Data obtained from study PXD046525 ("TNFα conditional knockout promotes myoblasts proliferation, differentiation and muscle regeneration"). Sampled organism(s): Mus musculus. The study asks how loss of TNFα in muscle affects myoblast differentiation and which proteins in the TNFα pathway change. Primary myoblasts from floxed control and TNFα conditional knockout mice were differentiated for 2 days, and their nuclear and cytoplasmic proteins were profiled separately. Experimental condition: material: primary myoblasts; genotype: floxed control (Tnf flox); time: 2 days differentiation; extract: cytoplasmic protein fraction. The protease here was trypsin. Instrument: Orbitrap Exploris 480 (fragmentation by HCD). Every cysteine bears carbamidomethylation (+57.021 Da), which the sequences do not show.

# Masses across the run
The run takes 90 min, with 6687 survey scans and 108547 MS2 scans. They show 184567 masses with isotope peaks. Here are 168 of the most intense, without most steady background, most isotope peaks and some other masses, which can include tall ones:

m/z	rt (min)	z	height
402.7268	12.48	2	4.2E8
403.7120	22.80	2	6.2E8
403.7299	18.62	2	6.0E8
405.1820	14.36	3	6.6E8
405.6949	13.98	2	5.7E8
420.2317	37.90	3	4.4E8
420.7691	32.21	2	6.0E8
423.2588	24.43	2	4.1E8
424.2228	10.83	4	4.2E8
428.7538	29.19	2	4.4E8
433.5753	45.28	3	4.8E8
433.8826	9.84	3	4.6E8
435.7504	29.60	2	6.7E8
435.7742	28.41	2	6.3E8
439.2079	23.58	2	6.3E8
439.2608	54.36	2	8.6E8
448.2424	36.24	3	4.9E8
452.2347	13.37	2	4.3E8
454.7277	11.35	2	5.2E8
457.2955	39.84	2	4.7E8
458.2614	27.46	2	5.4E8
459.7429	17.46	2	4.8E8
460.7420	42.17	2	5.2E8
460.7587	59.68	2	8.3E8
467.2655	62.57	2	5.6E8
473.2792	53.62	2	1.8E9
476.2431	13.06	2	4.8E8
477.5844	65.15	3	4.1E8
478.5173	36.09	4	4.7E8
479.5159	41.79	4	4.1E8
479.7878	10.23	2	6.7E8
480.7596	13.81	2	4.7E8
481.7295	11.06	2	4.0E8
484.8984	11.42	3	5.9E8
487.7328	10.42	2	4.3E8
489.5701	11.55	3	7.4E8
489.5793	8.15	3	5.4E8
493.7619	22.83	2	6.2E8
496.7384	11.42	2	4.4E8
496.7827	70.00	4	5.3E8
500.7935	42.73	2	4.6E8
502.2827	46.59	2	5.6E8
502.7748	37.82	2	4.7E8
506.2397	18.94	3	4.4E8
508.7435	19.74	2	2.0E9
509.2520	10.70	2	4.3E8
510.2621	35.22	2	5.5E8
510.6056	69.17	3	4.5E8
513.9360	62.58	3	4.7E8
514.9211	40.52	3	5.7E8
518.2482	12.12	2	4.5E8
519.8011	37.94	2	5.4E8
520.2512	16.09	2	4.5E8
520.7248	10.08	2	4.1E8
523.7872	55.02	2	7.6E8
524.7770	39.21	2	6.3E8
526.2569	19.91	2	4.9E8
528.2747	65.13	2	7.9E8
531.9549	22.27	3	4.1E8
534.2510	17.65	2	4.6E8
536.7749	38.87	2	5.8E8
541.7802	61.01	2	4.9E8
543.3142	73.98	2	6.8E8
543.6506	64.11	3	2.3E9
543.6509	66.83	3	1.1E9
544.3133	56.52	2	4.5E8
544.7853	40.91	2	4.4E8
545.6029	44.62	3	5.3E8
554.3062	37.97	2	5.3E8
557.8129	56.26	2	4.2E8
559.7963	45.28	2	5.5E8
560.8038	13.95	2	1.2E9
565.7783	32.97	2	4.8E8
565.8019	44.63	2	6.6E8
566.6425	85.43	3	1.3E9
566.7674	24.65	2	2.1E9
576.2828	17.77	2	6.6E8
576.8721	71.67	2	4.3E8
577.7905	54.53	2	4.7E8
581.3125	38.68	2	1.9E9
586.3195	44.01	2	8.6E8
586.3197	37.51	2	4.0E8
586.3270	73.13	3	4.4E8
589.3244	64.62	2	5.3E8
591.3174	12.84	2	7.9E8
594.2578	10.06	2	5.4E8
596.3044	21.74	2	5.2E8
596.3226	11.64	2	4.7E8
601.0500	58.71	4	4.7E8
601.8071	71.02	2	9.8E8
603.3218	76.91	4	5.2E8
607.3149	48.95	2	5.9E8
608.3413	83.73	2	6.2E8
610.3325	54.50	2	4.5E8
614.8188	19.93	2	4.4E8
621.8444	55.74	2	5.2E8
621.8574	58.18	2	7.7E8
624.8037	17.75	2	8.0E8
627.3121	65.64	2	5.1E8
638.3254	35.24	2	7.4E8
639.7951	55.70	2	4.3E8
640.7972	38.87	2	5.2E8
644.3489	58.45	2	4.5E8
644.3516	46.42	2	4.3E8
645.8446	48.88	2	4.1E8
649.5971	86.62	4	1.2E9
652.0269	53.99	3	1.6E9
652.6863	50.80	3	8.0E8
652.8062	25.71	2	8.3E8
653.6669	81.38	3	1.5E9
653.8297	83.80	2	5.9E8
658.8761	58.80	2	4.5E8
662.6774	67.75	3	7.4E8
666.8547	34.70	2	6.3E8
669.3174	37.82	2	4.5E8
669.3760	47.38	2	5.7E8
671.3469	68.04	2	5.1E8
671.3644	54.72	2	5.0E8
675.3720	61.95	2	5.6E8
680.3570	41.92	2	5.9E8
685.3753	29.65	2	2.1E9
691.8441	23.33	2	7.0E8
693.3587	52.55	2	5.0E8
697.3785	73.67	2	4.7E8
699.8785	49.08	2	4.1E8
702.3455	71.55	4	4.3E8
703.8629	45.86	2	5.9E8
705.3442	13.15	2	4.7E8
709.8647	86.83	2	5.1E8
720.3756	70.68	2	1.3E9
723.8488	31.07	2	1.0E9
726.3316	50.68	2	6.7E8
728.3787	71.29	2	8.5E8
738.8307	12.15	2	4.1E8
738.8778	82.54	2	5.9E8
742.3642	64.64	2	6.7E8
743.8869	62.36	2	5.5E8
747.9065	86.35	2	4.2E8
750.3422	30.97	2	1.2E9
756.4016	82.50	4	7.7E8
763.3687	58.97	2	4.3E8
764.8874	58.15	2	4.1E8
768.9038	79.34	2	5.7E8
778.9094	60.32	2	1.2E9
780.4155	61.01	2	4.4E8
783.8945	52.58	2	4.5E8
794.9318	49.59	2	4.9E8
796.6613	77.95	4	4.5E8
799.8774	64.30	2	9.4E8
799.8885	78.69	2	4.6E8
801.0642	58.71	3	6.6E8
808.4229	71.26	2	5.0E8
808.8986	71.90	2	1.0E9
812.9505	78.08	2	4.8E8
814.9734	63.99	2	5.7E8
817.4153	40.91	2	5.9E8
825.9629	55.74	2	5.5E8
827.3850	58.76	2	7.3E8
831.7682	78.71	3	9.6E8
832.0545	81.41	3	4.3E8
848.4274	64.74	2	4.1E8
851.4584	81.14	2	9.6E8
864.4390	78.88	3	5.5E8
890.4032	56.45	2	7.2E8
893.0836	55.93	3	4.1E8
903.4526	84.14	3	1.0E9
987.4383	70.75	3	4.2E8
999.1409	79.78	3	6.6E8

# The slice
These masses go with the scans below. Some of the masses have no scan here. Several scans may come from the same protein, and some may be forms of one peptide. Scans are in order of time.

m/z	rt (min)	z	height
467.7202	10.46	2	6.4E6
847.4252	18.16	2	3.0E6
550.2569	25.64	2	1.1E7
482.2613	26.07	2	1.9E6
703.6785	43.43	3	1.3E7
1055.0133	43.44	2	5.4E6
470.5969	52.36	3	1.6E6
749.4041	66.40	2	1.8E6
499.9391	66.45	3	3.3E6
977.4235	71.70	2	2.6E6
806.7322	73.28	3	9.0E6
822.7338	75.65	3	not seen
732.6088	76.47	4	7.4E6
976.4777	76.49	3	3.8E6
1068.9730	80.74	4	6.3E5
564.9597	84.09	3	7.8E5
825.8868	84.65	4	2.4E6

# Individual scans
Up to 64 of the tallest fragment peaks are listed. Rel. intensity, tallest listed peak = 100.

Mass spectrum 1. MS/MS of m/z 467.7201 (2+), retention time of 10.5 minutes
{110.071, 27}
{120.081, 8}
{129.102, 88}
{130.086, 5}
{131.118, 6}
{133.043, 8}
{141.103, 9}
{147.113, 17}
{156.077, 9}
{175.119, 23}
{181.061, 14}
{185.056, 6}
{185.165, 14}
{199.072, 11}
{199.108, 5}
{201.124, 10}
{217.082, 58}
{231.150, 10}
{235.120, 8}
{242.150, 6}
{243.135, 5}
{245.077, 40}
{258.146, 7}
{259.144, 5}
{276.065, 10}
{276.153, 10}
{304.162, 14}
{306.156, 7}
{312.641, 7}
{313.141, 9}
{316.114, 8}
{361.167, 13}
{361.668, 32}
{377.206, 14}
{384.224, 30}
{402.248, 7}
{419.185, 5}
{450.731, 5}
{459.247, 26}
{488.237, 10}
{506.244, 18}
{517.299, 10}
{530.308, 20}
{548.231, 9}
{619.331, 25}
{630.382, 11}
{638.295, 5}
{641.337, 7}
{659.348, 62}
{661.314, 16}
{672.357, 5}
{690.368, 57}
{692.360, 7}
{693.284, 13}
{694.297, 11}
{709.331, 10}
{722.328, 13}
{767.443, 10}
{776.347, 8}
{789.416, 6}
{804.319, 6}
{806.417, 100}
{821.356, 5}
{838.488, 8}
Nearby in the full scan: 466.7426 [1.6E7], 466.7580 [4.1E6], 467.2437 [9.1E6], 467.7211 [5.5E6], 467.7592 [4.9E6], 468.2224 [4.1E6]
Annotation:
mz,ion
129.102,y1-H2O
130.086,y1-NH3
147.113,y1
217.082,a2
245.077,b2
258.146,y2-H2O
276.153,y2
316.114,b3
377.206,y3
488.237,y4-H2O
506.244,y4
619.331,y5
672.357,y6-H2O
690.368,y6
Peptide candidates:
1. DEALETEK: 0.90

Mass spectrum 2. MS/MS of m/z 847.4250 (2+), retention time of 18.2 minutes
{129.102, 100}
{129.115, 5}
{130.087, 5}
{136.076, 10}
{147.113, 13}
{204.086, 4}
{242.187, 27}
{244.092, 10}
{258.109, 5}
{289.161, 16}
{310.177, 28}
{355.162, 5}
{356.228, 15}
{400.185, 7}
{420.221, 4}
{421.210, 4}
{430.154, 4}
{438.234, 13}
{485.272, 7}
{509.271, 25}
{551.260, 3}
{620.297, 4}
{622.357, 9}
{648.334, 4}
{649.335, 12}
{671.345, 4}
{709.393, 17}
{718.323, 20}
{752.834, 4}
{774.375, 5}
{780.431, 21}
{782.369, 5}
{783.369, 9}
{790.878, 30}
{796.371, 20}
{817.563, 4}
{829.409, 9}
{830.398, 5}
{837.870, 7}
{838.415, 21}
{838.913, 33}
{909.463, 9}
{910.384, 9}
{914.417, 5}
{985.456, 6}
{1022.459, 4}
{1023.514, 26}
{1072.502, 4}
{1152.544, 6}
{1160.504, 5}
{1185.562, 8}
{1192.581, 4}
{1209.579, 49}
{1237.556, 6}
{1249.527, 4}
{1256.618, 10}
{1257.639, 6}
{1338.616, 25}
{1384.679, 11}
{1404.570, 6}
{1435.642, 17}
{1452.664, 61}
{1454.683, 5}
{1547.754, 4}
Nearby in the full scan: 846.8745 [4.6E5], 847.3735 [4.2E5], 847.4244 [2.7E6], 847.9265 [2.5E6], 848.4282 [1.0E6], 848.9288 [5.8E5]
Annotation:
mz,ion
129.102,y1-H2O
130.087,y1-NH3
136.076,imm(Y)
147.113,y1
242.187,b2
244.092,internal NE
310.177,y2
356.228,b3
421.210,y3-NH3
430.154,internal NEGE
438.234,y3
485.272,b4
509.271,y4
620.297,b12-NH3++
622.357,y5
671.345,b6
709.393,y6
718.323,y13-NH3++
774.375,b14++
780.431,y7
782.369,y14-NH3++
790.878,y14++
838.415,precursor-H2O++
838.913,precursor-NH3++
909.463,y8
914.417,b8
985.456,b9
1023.514,y9
1072.502,b10
1152.544,y10
1185.562,b11
1209.579,y11
1256.618,b12
1338.616,y12
1384.679,b13
1435.642,y13-NH3
1452.664,y13
1547.754,b14
Peptide candidates:
1. LKNEGENEASLAQYK: 0.99

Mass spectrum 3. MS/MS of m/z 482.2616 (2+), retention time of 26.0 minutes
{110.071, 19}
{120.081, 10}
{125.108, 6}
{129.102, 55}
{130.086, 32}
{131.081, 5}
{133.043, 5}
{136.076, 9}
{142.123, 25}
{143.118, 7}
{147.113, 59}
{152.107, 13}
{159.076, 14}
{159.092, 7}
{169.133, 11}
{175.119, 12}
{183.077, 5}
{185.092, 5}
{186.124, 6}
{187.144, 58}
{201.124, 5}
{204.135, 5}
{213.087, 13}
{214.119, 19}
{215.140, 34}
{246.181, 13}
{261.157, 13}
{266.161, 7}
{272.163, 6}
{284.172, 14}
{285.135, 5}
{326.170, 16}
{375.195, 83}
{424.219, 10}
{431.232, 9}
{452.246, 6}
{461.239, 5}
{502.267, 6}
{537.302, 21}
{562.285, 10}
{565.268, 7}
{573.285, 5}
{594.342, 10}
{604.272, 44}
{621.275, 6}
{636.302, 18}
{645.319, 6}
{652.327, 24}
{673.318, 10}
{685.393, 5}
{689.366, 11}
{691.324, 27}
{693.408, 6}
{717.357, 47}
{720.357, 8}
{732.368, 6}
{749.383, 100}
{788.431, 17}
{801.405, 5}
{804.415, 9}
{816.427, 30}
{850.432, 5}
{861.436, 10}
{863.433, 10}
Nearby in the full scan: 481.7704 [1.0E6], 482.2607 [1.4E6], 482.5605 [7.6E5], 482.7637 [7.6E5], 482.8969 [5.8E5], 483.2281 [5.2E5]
Annotation:
mz,ion
129.102,y1-H2O
130.086,y1-NH3
136.076,imm(Y)
147.113,y1
185.092,internal PD-CO
187.144,a2
213.087,internal PD
215.140,b2
261.157,y2
326.170,internal PDL
375.195,y6++
424.219,y3
537.302,y4
652.327,y5
749.383,y6
850.432,y7
Peptide candidates:
1. LTPDLYNK: 0.99

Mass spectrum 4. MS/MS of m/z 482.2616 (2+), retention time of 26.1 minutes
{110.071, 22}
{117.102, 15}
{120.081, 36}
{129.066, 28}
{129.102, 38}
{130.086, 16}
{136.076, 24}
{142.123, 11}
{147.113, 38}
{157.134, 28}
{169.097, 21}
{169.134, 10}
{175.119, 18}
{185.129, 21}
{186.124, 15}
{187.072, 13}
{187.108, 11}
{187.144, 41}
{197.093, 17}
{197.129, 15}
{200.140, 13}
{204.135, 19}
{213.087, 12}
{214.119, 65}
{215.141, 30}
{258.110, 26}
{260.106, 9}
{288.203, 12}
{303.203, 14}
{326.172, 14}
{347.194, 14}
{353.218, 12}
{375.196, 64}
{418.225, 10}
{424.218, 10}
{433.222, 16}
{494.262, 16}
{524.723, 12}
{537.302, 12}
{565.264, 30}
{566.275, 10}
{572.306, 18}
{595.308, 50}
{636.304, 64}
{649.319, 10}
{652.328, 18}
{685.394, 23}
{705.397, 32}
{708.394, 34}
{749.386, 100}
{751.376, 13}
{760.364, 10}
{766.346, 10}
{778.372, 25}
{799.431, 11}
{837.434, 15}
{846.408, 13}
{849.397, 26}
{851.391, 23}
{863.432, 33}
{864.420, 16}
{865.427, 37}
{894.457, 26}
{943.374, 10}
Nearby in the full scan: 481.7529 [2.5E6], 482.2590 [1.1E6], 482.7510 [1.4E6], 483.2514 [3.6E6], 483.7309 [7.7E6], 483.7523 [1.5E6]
Same precursor as scan 3 and at about the same time. The peaks in common include scan 3's b2, y1, y3, y4, y5, y6 and y6++.
Annotation:
mz,ion
129.102,y1-H2O
130.086,y1-NH3
136.076,imm(Y)
147.113,y1
187.144,a2
197.129,b2-H2O
215.141,b2
326.172,internal PDL
375.196,y6++
424.218,y3
537.302,y4
652.328,y5
749.386,y6
Peptide candidates:
1. LTPDLYNK: 0.99

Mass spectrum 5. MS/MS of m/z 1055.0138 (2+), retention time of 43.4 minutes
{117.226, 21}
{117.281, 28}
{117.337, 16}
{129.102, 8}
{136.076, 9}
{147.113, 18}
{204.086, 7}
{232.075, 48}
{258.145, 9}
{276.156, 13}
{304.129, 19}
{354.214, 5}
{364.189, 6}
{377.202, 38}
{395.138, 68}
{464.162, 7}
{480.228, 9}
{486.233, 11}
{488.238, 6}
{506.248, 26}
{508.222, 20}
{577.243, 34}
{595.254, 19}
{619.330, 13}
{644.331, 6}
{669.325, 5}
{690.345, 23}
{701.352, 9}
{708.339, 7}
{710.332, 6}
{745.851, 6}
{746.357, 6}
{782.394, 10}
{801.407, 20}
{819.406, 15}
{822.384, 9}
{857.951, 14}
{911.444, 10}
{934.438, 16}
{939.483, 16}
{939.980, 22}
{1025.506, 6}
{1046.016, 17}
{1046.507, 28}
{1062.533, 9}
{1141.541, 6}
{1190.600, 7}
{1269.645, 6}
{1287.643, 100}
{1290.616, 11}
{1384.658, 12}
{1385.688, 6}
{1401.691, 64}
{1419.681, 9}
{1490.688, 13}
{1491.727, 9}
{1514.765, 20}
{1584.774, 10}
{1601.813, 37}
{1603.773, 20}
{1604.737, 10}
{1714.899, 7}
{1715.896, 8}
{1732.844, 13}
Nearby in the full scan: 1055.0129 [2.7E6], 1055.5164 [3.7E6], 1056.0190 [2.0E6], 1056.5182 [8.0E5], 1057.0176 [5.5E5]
Compared with scan 1, the neutral mass is about 1174.59 Da heavier. Shared peaks include scan 1's y1, y2, y3, y4 and y5. Shifted by that mass: scan 1's b3 to 1490.688 (b13 here).
Annotation:
mz,ion
129.102,y1-H2O
136.076,imm(Y)
147.113,y1
232.075,b2
258.145,y2-H2O
276.156,y2
354.214,internal PQK
364.189,internal YLS
377.202,y3
395.138,b3
480.228,a4
488.238,y4-H2O
506.248,y4
508.222,b4
577.243,b5-H2O
595.254,b5
619.330,y5
644.331,y11++
669.325,internal PQKDEA
701.352,y12++
708.339,b6
710.332,b12++
745.851,b13++
746.357,b13++ 13C
801.407,y14++
819.406,y7
822.384,b7
857.951,y15++
934.438,y8
939.483,y16++
939.980,y16++ 13C
1046.016,precursor-H2O++
1046.507,precursor-NH3++
1062.533,y9
1190.600,y10
1269.645,y11-H2O
1287.643,y11
1290.616,b11
1384.658,y12-NH3
1401.691,y12
1490.688,b13
1514.765,y13
1584.774,y14-NH3
1601.813,y14
1603.773,b14
1714.899,y15
1715.896,y15 13C
1732.844,b15
Peptide candidates:
1. ACYLSINPQKDEALETEK: 0.99

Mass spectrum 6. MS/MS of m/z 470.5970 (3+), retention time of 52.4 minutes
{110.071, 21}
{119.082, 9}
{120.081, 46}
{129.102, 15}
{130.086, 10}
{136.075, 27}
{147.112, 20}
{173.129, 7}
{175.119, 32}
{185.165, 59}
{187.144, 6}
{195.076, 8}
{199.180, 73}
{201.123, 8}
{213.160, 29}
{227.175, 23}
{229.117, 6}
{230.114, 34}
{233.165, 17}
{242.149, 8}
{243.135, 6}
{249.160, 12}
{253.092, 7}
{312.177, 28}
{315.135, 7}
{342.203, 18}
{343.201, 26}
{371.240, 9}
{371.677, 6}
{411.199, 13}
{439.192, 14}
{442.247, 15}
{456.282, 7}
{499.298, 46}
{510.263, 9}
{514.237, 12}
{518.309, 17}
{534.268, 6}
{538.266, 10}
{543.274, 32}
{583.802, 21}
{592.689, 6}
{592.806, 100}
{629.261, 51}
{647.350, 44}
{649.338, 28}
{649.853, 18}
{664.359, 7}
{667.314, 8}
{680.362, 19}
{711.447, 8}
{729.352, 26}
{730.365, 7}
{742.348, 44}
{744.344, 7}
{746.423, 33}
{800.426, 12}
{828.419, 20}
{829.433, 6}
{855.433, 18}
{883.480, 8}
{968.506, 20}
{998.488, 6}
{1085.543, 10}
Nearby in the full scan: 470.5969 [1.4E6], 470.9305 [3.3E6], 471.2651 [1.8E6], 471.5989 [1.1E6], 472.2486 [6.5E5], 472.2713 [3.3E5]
Annotation:
mz,ion
110.071,imm(H)
175.119,y1
185.165,a2
213.160,b2
312.177,y2
315.135,y5++
342.203,internal LLN(deam)
371.677,y6++
456.282,internal LTQL
514.237,y4
629.261,y5
647.350,y11-NH3++
742.348,y6
855.433,y7
968.506,y8
Peptide candidates:
1. VLTQLLLN(deam)SDHR: 0.99

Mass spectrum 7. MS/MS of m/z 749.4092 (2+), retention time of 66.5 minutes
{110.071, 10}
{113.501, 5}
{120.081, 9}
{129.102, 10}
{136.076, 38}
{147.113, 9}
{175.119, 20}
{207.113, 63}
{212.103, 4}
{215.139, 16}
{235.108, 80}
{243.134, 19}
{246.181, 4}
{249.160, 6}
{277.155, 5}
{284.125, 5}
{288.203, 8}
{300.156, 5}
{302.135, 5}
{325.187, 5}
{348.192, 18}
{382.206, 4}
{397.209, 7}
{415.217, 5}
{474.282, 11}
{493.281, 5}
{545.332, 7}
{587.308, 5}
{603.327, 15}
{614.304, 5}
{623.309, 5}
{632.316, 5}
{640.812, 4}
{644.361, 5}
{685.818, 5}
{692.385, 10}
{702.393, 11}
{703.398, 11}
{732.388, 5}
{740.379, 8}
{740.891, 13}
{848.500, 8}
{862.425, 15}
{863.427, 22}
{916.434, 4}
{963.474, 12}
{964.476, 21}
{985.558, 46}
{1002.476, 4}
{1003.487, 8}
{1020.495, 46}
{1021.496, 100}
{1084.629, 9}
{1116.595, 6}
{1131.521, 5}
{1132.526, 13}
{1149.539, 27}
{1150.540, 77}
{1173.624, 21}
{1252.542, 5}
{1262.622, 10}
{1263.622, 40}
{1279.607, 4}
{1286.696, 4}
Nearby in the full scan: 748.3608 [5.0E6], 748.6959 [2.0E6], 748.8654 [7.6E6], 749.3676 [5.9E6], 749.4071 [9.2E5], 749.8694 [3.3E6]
Annotation:
mz,ion
110.071,imm(H)
136.076,imm(Y)
175.119,y1
212.103,b2
325.187,b3
382.206,b4
493.281,y8++
587.308,y10++
692.385,y12++
740.891,precursor-NH3++
848.500,y7
985.558,y8
1116.595,y9
1173.624,y10
1286.696,y11
Peptide candidates:
1. NPLGMHNLLAYVR: 0.90
Likely interfering peptide: AYLEGTCVEWLR [z=2] - b2 235.108, y2 288.203, b3 348.192, y3 474.282, y4 603.327, y5 702.393, y6 862.425, y7 963.474, y8 1020.495, y9 1149.539, y10 1262.622

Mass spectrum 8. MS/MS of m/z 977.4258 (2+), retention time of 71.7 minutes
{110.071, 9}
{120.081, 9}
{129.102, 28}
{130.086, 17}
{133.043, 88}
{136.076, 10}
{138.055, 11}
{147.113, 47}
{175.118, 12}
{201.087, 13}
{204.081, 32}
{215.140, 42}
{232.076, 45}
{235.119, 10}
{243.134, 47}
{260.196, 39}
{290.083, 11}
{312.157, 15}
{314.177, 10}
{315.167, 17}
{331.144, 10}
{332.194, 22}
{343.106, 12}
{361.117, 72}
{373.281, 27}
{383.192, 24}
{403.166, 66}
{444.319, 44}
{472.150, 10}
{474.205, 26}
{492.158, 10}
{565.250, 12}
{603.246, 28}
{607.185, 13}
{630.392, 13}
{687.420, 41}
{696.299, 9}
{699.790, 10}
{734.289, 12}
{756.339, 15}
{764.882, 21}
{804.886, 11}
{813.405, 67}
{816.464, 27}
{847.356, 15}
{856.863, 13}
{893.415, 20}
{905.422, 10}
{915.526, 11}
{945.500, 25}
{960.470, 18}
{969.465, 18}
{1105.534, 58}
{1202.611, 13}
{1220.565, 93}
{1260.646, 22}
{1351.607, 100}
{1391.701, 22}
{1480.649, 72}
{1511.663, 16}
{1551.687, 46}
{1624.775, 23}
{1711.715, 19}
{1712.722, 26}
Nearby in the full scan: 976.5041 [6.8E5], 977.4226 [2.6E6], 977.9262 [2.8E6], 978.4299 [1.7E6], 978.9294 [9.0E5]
Annotation:
mz,ion
129.102,y1-H2O
130.086,y1-NH3
133.043,imm(C(cam))
147.113,y1
201.087,internal AE
204.081,internal CA-CO
215.140,a2
232.076,internal CA
243.134,b2
260.196,y2
290.083,internal EC
343.106,internal ECA-H2O
361.117,internal ECA
373.281,y3
403.166,b3
444.319,y4
474.205,b4
492.158,internal CAEM
603.246,b5
687.420,y6
734.289,b6
816.464,y7
847.356,y14-H2O++
945.500,y8
1105.534,y9
1220.565,y10
1351.607,y11
1480.649,y12
1551.687,y13
1711.715,y14
1712.722,y14 13C
Peptide candidates:
1. LECAEMDCEEGWALLK: 0.99

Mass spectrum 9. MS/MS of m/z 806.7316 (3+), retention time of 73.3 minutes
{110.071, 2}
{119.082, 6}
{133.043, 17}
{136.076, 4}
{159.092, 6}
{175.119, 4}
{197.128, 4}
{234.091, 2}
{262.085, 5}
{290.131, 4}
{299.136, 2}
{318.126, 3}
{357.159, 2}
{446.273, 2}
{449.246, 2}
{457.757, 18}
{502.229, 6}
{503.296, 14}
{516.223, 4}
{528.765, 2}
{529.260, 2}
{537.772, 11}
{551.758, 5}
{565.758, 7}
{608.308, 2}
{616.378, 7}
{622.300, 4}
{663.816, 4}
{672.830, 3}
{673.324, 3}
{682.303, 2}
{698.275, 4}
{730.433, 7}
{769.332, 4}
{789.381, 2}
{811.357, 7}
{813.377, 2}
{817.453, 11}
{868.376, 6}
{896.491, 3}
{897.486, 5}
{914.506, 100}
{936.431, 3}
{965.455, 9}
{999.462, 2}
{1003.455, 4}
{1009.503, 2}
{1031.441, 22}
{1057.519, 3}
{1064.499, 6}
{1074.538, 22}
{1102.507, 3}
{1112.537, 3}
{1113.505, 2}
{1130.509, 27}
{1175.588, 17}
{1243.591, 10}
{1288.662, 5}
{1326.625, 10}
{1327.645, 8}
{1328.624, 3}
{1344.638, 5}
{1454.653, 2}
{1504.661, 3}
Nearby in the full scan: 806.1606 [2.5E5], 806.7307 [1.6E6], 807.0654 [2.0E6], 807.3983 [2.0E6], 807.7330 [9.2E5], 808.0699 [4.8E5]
Annotation:
mz,ion
110.071,imm(H)
133.043,imm(C(cam))
136.076,imm(Y)
159.092,imm(W)
175.119,y1
234.091,internal TC-CO
262.085,internal TC
290.131,a2
299.136,internal PSN
318.126,b2
446.273,y4
449.246,y9-NH3++
457.757,y9++
503.296,y5
516.223,b8++
528.765,y10-H2O++
529.260,y10-NH3++
537.772,y10++
565.758,b9++
616.378,y6
622.300,b10++
663.816,b11-H2O++
672.830,b11++
698.275,b5
811.357,b6
817.453,y8
868.376,b7
896.491,y9-H2O
897.486,y9-NH3
914.506,y9
1031.441,b8
1057.519,y10-NH3
1074.538,y10
1102.507,a9
1130.509,b9
1175.588,y11
1243.591,b10
1288.662,y12
1326.625,b11-H2O
1344.638,b11
1504.661,b12
Peptide candidates:
1. MWNEHLGYVLTCPSNLGTGLR: 0.99

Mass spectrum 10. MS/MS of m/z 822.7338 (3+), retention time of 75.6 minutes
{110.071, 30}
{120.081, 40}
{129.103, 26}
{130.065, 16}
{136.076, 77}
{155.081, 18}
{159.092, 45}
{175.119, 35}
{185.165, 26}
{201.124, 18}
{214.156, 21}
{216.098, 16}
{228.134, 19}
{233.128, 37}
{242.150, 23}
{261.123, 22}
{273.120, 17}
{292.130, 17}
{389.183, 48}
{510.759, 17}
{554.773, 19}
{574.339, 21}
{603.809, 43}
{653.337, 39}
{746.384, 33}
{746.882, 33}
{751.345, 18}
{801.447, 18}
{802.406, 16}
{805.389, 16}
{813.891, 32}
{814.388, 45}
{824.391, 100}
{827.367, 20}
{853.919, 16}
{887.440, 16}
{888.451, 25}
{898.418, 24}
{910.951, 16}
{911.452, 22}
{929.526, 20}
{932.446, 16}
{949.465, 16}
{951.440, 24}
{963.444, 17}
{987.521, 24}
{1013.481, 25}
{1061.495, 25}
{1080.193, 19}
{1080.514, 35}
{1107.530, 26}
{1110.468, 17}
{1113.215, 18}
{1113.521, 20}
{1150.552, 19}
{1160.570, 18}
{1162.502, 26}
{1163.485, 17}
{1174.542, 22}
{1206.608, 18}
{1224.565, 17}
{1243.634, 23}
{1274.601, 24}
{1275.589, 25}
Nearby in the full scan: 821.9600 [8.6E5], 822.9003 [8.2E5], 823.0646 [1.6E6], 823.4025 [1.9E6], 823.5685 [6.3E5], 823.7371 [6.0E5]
Annotation: none made
Peptide candidates: no peptide assigned

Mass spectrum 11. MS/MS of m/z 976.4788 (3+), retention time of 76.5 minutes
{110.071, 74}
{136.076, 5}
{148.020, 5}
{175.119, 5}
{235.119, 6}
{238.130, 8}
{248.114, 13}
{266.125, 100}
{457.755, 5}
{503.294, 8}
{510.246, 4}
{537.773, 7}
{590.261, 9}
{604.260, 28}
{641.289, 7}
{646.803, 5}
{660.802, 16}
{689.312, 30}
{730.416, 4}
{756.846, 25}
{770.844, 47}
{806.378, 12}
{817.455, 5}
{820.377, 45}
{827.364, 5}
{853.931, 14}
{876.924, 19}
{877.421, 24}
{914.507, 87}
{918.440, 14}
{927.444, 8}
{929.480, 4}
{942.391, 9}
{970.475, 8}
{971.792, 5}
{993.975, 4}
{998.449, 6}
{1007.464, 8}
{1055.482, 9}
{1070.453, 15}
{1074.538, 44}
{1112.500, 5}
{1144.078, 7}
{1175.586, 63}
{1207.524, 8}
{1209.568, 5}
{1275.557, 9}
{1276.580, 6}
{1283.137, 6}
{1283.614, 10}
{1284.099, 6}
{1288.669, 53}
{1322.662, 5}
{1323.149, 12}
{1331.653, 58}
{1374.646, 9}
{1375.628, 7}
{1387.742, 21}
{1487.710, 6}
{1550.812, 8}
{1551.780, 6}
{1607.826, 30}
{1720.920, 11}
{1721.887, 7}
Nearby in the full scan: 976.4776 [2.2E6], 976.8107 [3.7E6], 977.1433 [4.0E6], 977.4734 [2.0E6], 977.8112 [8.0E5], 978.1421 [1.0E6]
Compared with scan 9, the neutral mass is about 509.24 Da heavier. The peaks in common include that scan's y5, y8, y9, y9++, y10, y10++, y11 and y12. Shifted by that mass, divided by the ion's charge: that scan's b2 to 827.364 (b7 here), b5 to 1207.524 (b10 here), b8++ to 770.844 (b13++ here), b9++ to 820.377 (b14++ here), b10++ to 876.924 (b15++ here).
Annotation:
mz,ion
110.071,imm(H)
136.076,imm(Y)
175.119,y1
235.119,internal HP
238.130,a3
248.114,b3-H2O
266.125,b3
457.755,y9++
503.294,y5
510.246,b5
537.773,y10++
604.260,b10++
641.289,b6
660.802,b11++
689.312,b12++
730.416,y7
770.844,b13++
817.455,y8
820.377,b14++
827.364,b7
876.924,b15++
877.421,b15++ 13C
914.507,y9
918.440,b16-H2O++
927.444,b16++
929.480,y17++
970.475,precursor-H2O+++
998.449,b17-H2O++
1007.464,b17++
1070.453,b9
1074.538,y10
1144.078,y20++
1175.586,y11
1207.524,b10
1283.137,y22++
1288.669,y12
1322.662,y23-H2O++
1323.149,y23-NH3++
1331.653,y23++
1387.742,y13
1550.812,y14
1607.826,y15
1720.920,y16
Peptide candidates:
1. AGHPFMWNEHLGYVLTCPSNLGTGLR: 0.99

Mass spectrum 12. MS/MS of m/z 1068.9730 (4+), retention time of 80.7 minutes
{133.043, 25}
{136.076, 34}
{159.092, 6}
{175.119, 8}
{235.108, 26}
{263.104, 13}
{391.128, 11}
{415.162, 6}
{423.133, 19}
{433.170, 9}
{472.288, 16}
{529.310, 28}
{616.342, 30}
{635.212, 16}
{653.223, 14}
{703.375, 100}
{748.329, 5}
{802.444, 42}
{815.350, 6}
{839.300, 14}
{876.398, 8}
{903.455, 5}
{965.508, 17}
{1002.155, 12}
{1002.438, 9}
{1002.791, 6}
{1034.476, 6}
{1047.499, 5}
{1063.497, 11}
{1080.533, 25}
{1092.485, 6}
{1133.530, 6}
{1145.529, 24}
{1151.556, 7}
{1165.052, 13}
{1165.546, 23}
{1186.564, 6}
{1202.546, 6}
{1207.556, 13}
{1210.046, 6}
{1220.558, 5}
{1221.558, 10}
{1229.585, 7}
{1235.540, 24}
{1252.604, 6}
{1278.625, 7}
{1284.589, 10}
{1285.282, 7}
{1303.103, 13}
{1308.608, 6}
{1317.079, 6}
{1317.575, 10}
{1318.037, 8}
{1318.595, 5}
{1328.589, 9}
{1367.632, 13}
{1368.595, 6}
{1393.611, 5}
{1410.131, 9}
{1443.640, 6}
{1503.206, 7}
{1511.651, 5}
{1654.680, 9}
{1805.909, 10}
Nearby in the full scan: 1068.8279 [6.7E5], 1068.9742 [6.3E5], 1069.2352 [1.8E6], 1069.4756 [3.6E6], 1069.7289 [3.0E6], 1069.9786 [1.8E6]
Annotation:
mz,ion
133.043,imm(C(cam))
136.076,imm(Y)
159.092,imm(W)
175.119,y1
235.108,a2
263.104,b2
391.128,internal CTE
423.133,b3
472.288,y4
529.310,y5
616.342,y6
635.212,b5-H2O
653.223,b5
703.375,y7
802.444,y8
839.300,b6
903.455,y17++
965.508,y9
1063.497,y10-NH3
1080.533,y10
1145.529,y31+++
1151.556,y11
1165.546,y21-H2O++
1207.556,y32+++
1252.604,y12
1367.632,y13
1654.680,b28++
1805.909,y17
Peptide candidates:
1. DFCTEWPAALDSDEKCEEHFPVEIDTADYVSSGPSIR: 0.90

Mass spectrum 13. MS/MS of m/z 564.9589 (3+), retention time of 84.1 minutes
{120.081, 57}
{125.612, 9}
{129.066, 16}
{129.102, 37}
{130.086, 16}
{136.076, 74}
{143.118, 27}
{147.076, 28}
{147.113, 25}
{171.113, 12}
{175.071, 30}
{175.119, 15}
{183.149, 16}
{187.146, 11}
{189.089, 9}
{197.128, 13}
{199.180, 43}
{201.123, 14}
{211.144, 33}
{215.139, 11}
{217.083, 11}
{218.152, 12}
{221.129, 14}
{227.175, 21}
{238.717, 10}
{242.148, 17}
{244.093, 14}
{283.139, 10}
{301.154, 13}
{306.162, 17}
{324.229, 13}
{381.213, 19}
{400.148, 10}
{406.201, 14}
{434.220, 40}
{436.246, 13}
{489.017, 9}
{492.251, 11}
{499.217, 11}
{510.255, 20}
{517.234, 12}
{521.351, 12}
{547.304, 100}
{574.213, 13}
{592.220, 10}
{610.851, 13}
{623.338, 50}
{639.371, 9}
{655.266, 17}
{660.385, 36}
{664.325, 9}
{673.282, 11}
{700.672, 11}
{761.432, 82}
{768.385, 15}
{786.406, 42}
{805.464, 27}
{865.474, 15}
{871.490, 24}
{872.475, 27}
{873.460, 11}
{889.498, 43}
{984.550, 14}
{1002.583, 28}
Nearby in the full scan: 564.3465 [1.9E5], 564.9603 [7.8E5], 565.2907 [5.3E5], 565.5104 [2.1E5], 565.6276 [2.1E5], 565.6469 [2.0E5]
Annotation:
mz,ion
147.076,a2
175.071,b2
175.119,y1
244.093,b3-H2O
306.162,y2
381.213,y6++
434.220,y3
436.246,y7-H2O++
547.304,y4
574.213,b6-H2O
592.220,b6
660.385,y5
673.282,b7-H2O
761.432,y6
871.490,y7-H2O
872.475,y7-NH3
889.498,y7
984.550,y8-H2O
1002.583,y8
Peptide candidates:
1. SSSENSVLQTLLQMR: 0.99

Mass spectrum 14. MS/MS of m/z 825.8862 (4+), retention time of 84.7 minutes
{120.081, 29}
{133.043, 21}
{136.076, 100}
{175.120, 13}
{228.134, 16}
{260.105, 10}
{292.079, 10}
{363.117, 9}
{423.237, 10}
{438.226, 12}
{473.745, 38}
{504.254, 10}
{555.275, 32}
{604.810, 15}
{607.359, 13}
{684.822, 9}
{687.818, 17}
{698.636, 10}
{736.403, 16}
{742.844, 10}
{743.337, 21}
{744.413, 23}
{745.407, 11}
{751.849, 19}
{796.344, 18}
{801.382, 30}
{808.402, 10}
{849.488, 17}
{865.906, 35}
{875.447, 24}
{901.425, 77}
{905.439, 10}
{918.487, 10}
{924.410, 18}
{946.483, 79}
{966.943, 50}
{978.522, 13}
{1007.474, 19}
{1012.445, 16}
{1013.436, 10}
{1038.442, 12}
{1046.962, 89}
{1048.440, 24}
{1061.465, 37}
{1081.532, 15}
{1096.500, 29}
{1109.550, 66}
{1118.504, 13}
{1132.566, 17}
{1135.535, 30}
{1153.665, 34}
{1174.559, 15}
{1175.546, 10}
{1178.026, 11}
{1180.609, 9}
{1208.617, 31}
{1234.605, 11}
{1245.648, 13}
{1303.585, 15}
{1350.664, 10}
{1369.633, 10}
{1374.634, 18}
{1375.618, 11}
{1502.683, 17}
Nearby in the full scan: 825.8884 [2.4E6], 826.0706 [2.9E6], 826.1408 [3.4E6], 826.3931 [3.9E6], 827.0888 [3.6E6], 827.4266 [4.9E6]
Annotation:
mz,ion
120.081,imm(F)
133.043,imm(C(cam))
136.076,imm(Y)
175.120,y1
228.134,internal VQ
260.105,internal VC
292.079,internal CM
363.117,internal CMA
438.226,b7++
473.745,b8++
555.275,b9++
604.810,b10++
684.822,b11++
687.818,y11++
742.844,y12-H2O++
743.337,y12-NH3++
744.413,b6
751.849,y12++
796.344,y6
801.382,y13++
865.906,y14++
875.447,b7
901.425,y15++
918.487,a8
924.410,y7
946.483,b8
966.943,y16++
1038.442,y17-NH3++
1046.962,y17++
1061.465,y8
1096.500,y18++
1109.550,b9
1174.559,y9
1178.026,y19++
1208.617,b10
1303.585,y10
1374.634,y11
1502.683,y12
Peptide candidates:
1. LRPTFEMAYVCMAEVQAEIHQYEEAER: 0.99
Likely interfering peptide: LHDVNNDGFLDEQELEALFTR [z=3] - y3 423.237, y5 607.359, y6 736.403, y7 849.488, y8 978.522, b9 1012.445, y11 1350.664

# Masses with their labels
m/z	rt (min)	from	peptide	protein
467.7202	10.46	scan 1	DEALETEK	Actr1b
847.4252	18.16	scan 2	LKNEGENEASLAQYK	Mrps35
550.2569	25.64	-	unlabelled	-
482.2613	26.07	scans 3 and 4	LTPDLYNK	Ckm
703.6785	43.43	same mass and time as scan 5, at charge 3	ACYLSINPQKDEALETEK	Actr1b
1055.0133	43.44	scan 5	ACYLSINPQKDEALETEK	Actr1b
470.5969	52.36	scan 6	VLTQLLLN(deam)SDHR	Odr4
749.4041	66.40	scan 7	NPLGMHNLLAYVR	Ifit1
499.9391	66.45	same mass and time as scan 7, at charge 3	NPLGMHNLLAYVR	Ifit1
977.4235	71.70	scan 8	LECAEMDCEEGWALLK	Ifit1
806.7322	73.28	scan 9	MWNEHLGYVLTCPSNLGTGLR	Ckm
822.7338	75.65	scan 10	unlabelled	-
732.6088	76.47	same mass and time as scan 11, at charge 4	AGHPFMWNEHLGYVLTCPSNLGTGLR	Ckm
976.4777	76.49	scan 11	AGHPFMWNEHLGYVLTCPSNLGTGLR	Ckm
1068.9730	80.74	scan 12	DFCTEWPAALDSDEKCEEHFPVEIDTADYVSSGPSIR	Mrps35
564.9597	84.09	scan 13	SSSENSVLQTLLQMR	Mrps35
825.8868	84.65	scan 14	LRPTFEMAYVCMAEVQAEIHQYEEAER	Ifit1

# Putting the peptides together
- Scans 1 and 5: 2 peptides of Beta-centractin (Actr1b, Q8R5C5). These scans cover residues 221-238 of its 376 residues.
- Scans 2, 12 and 13: 3 peptides of Small ribosomal subunit protein mS35 (Mrps35, Q8BJZ4). These scans cover residues 125-161, 253-267 and 296-310 of its 320 residues.
- Scans 3, 4, 9 and 11: 3 peptides of Creatine kinase M-type (Ckm, P07310). These scans cover residues 34-41 and 267-292 of its 381 residues.
- Scans 7, 8 and 14: 3 peptides of Antiviral innate immune response effector IFIT1 (Ifit1, Q64282). These scans cover residues 50-62, 133-148 and 324-350 of its 463 residues.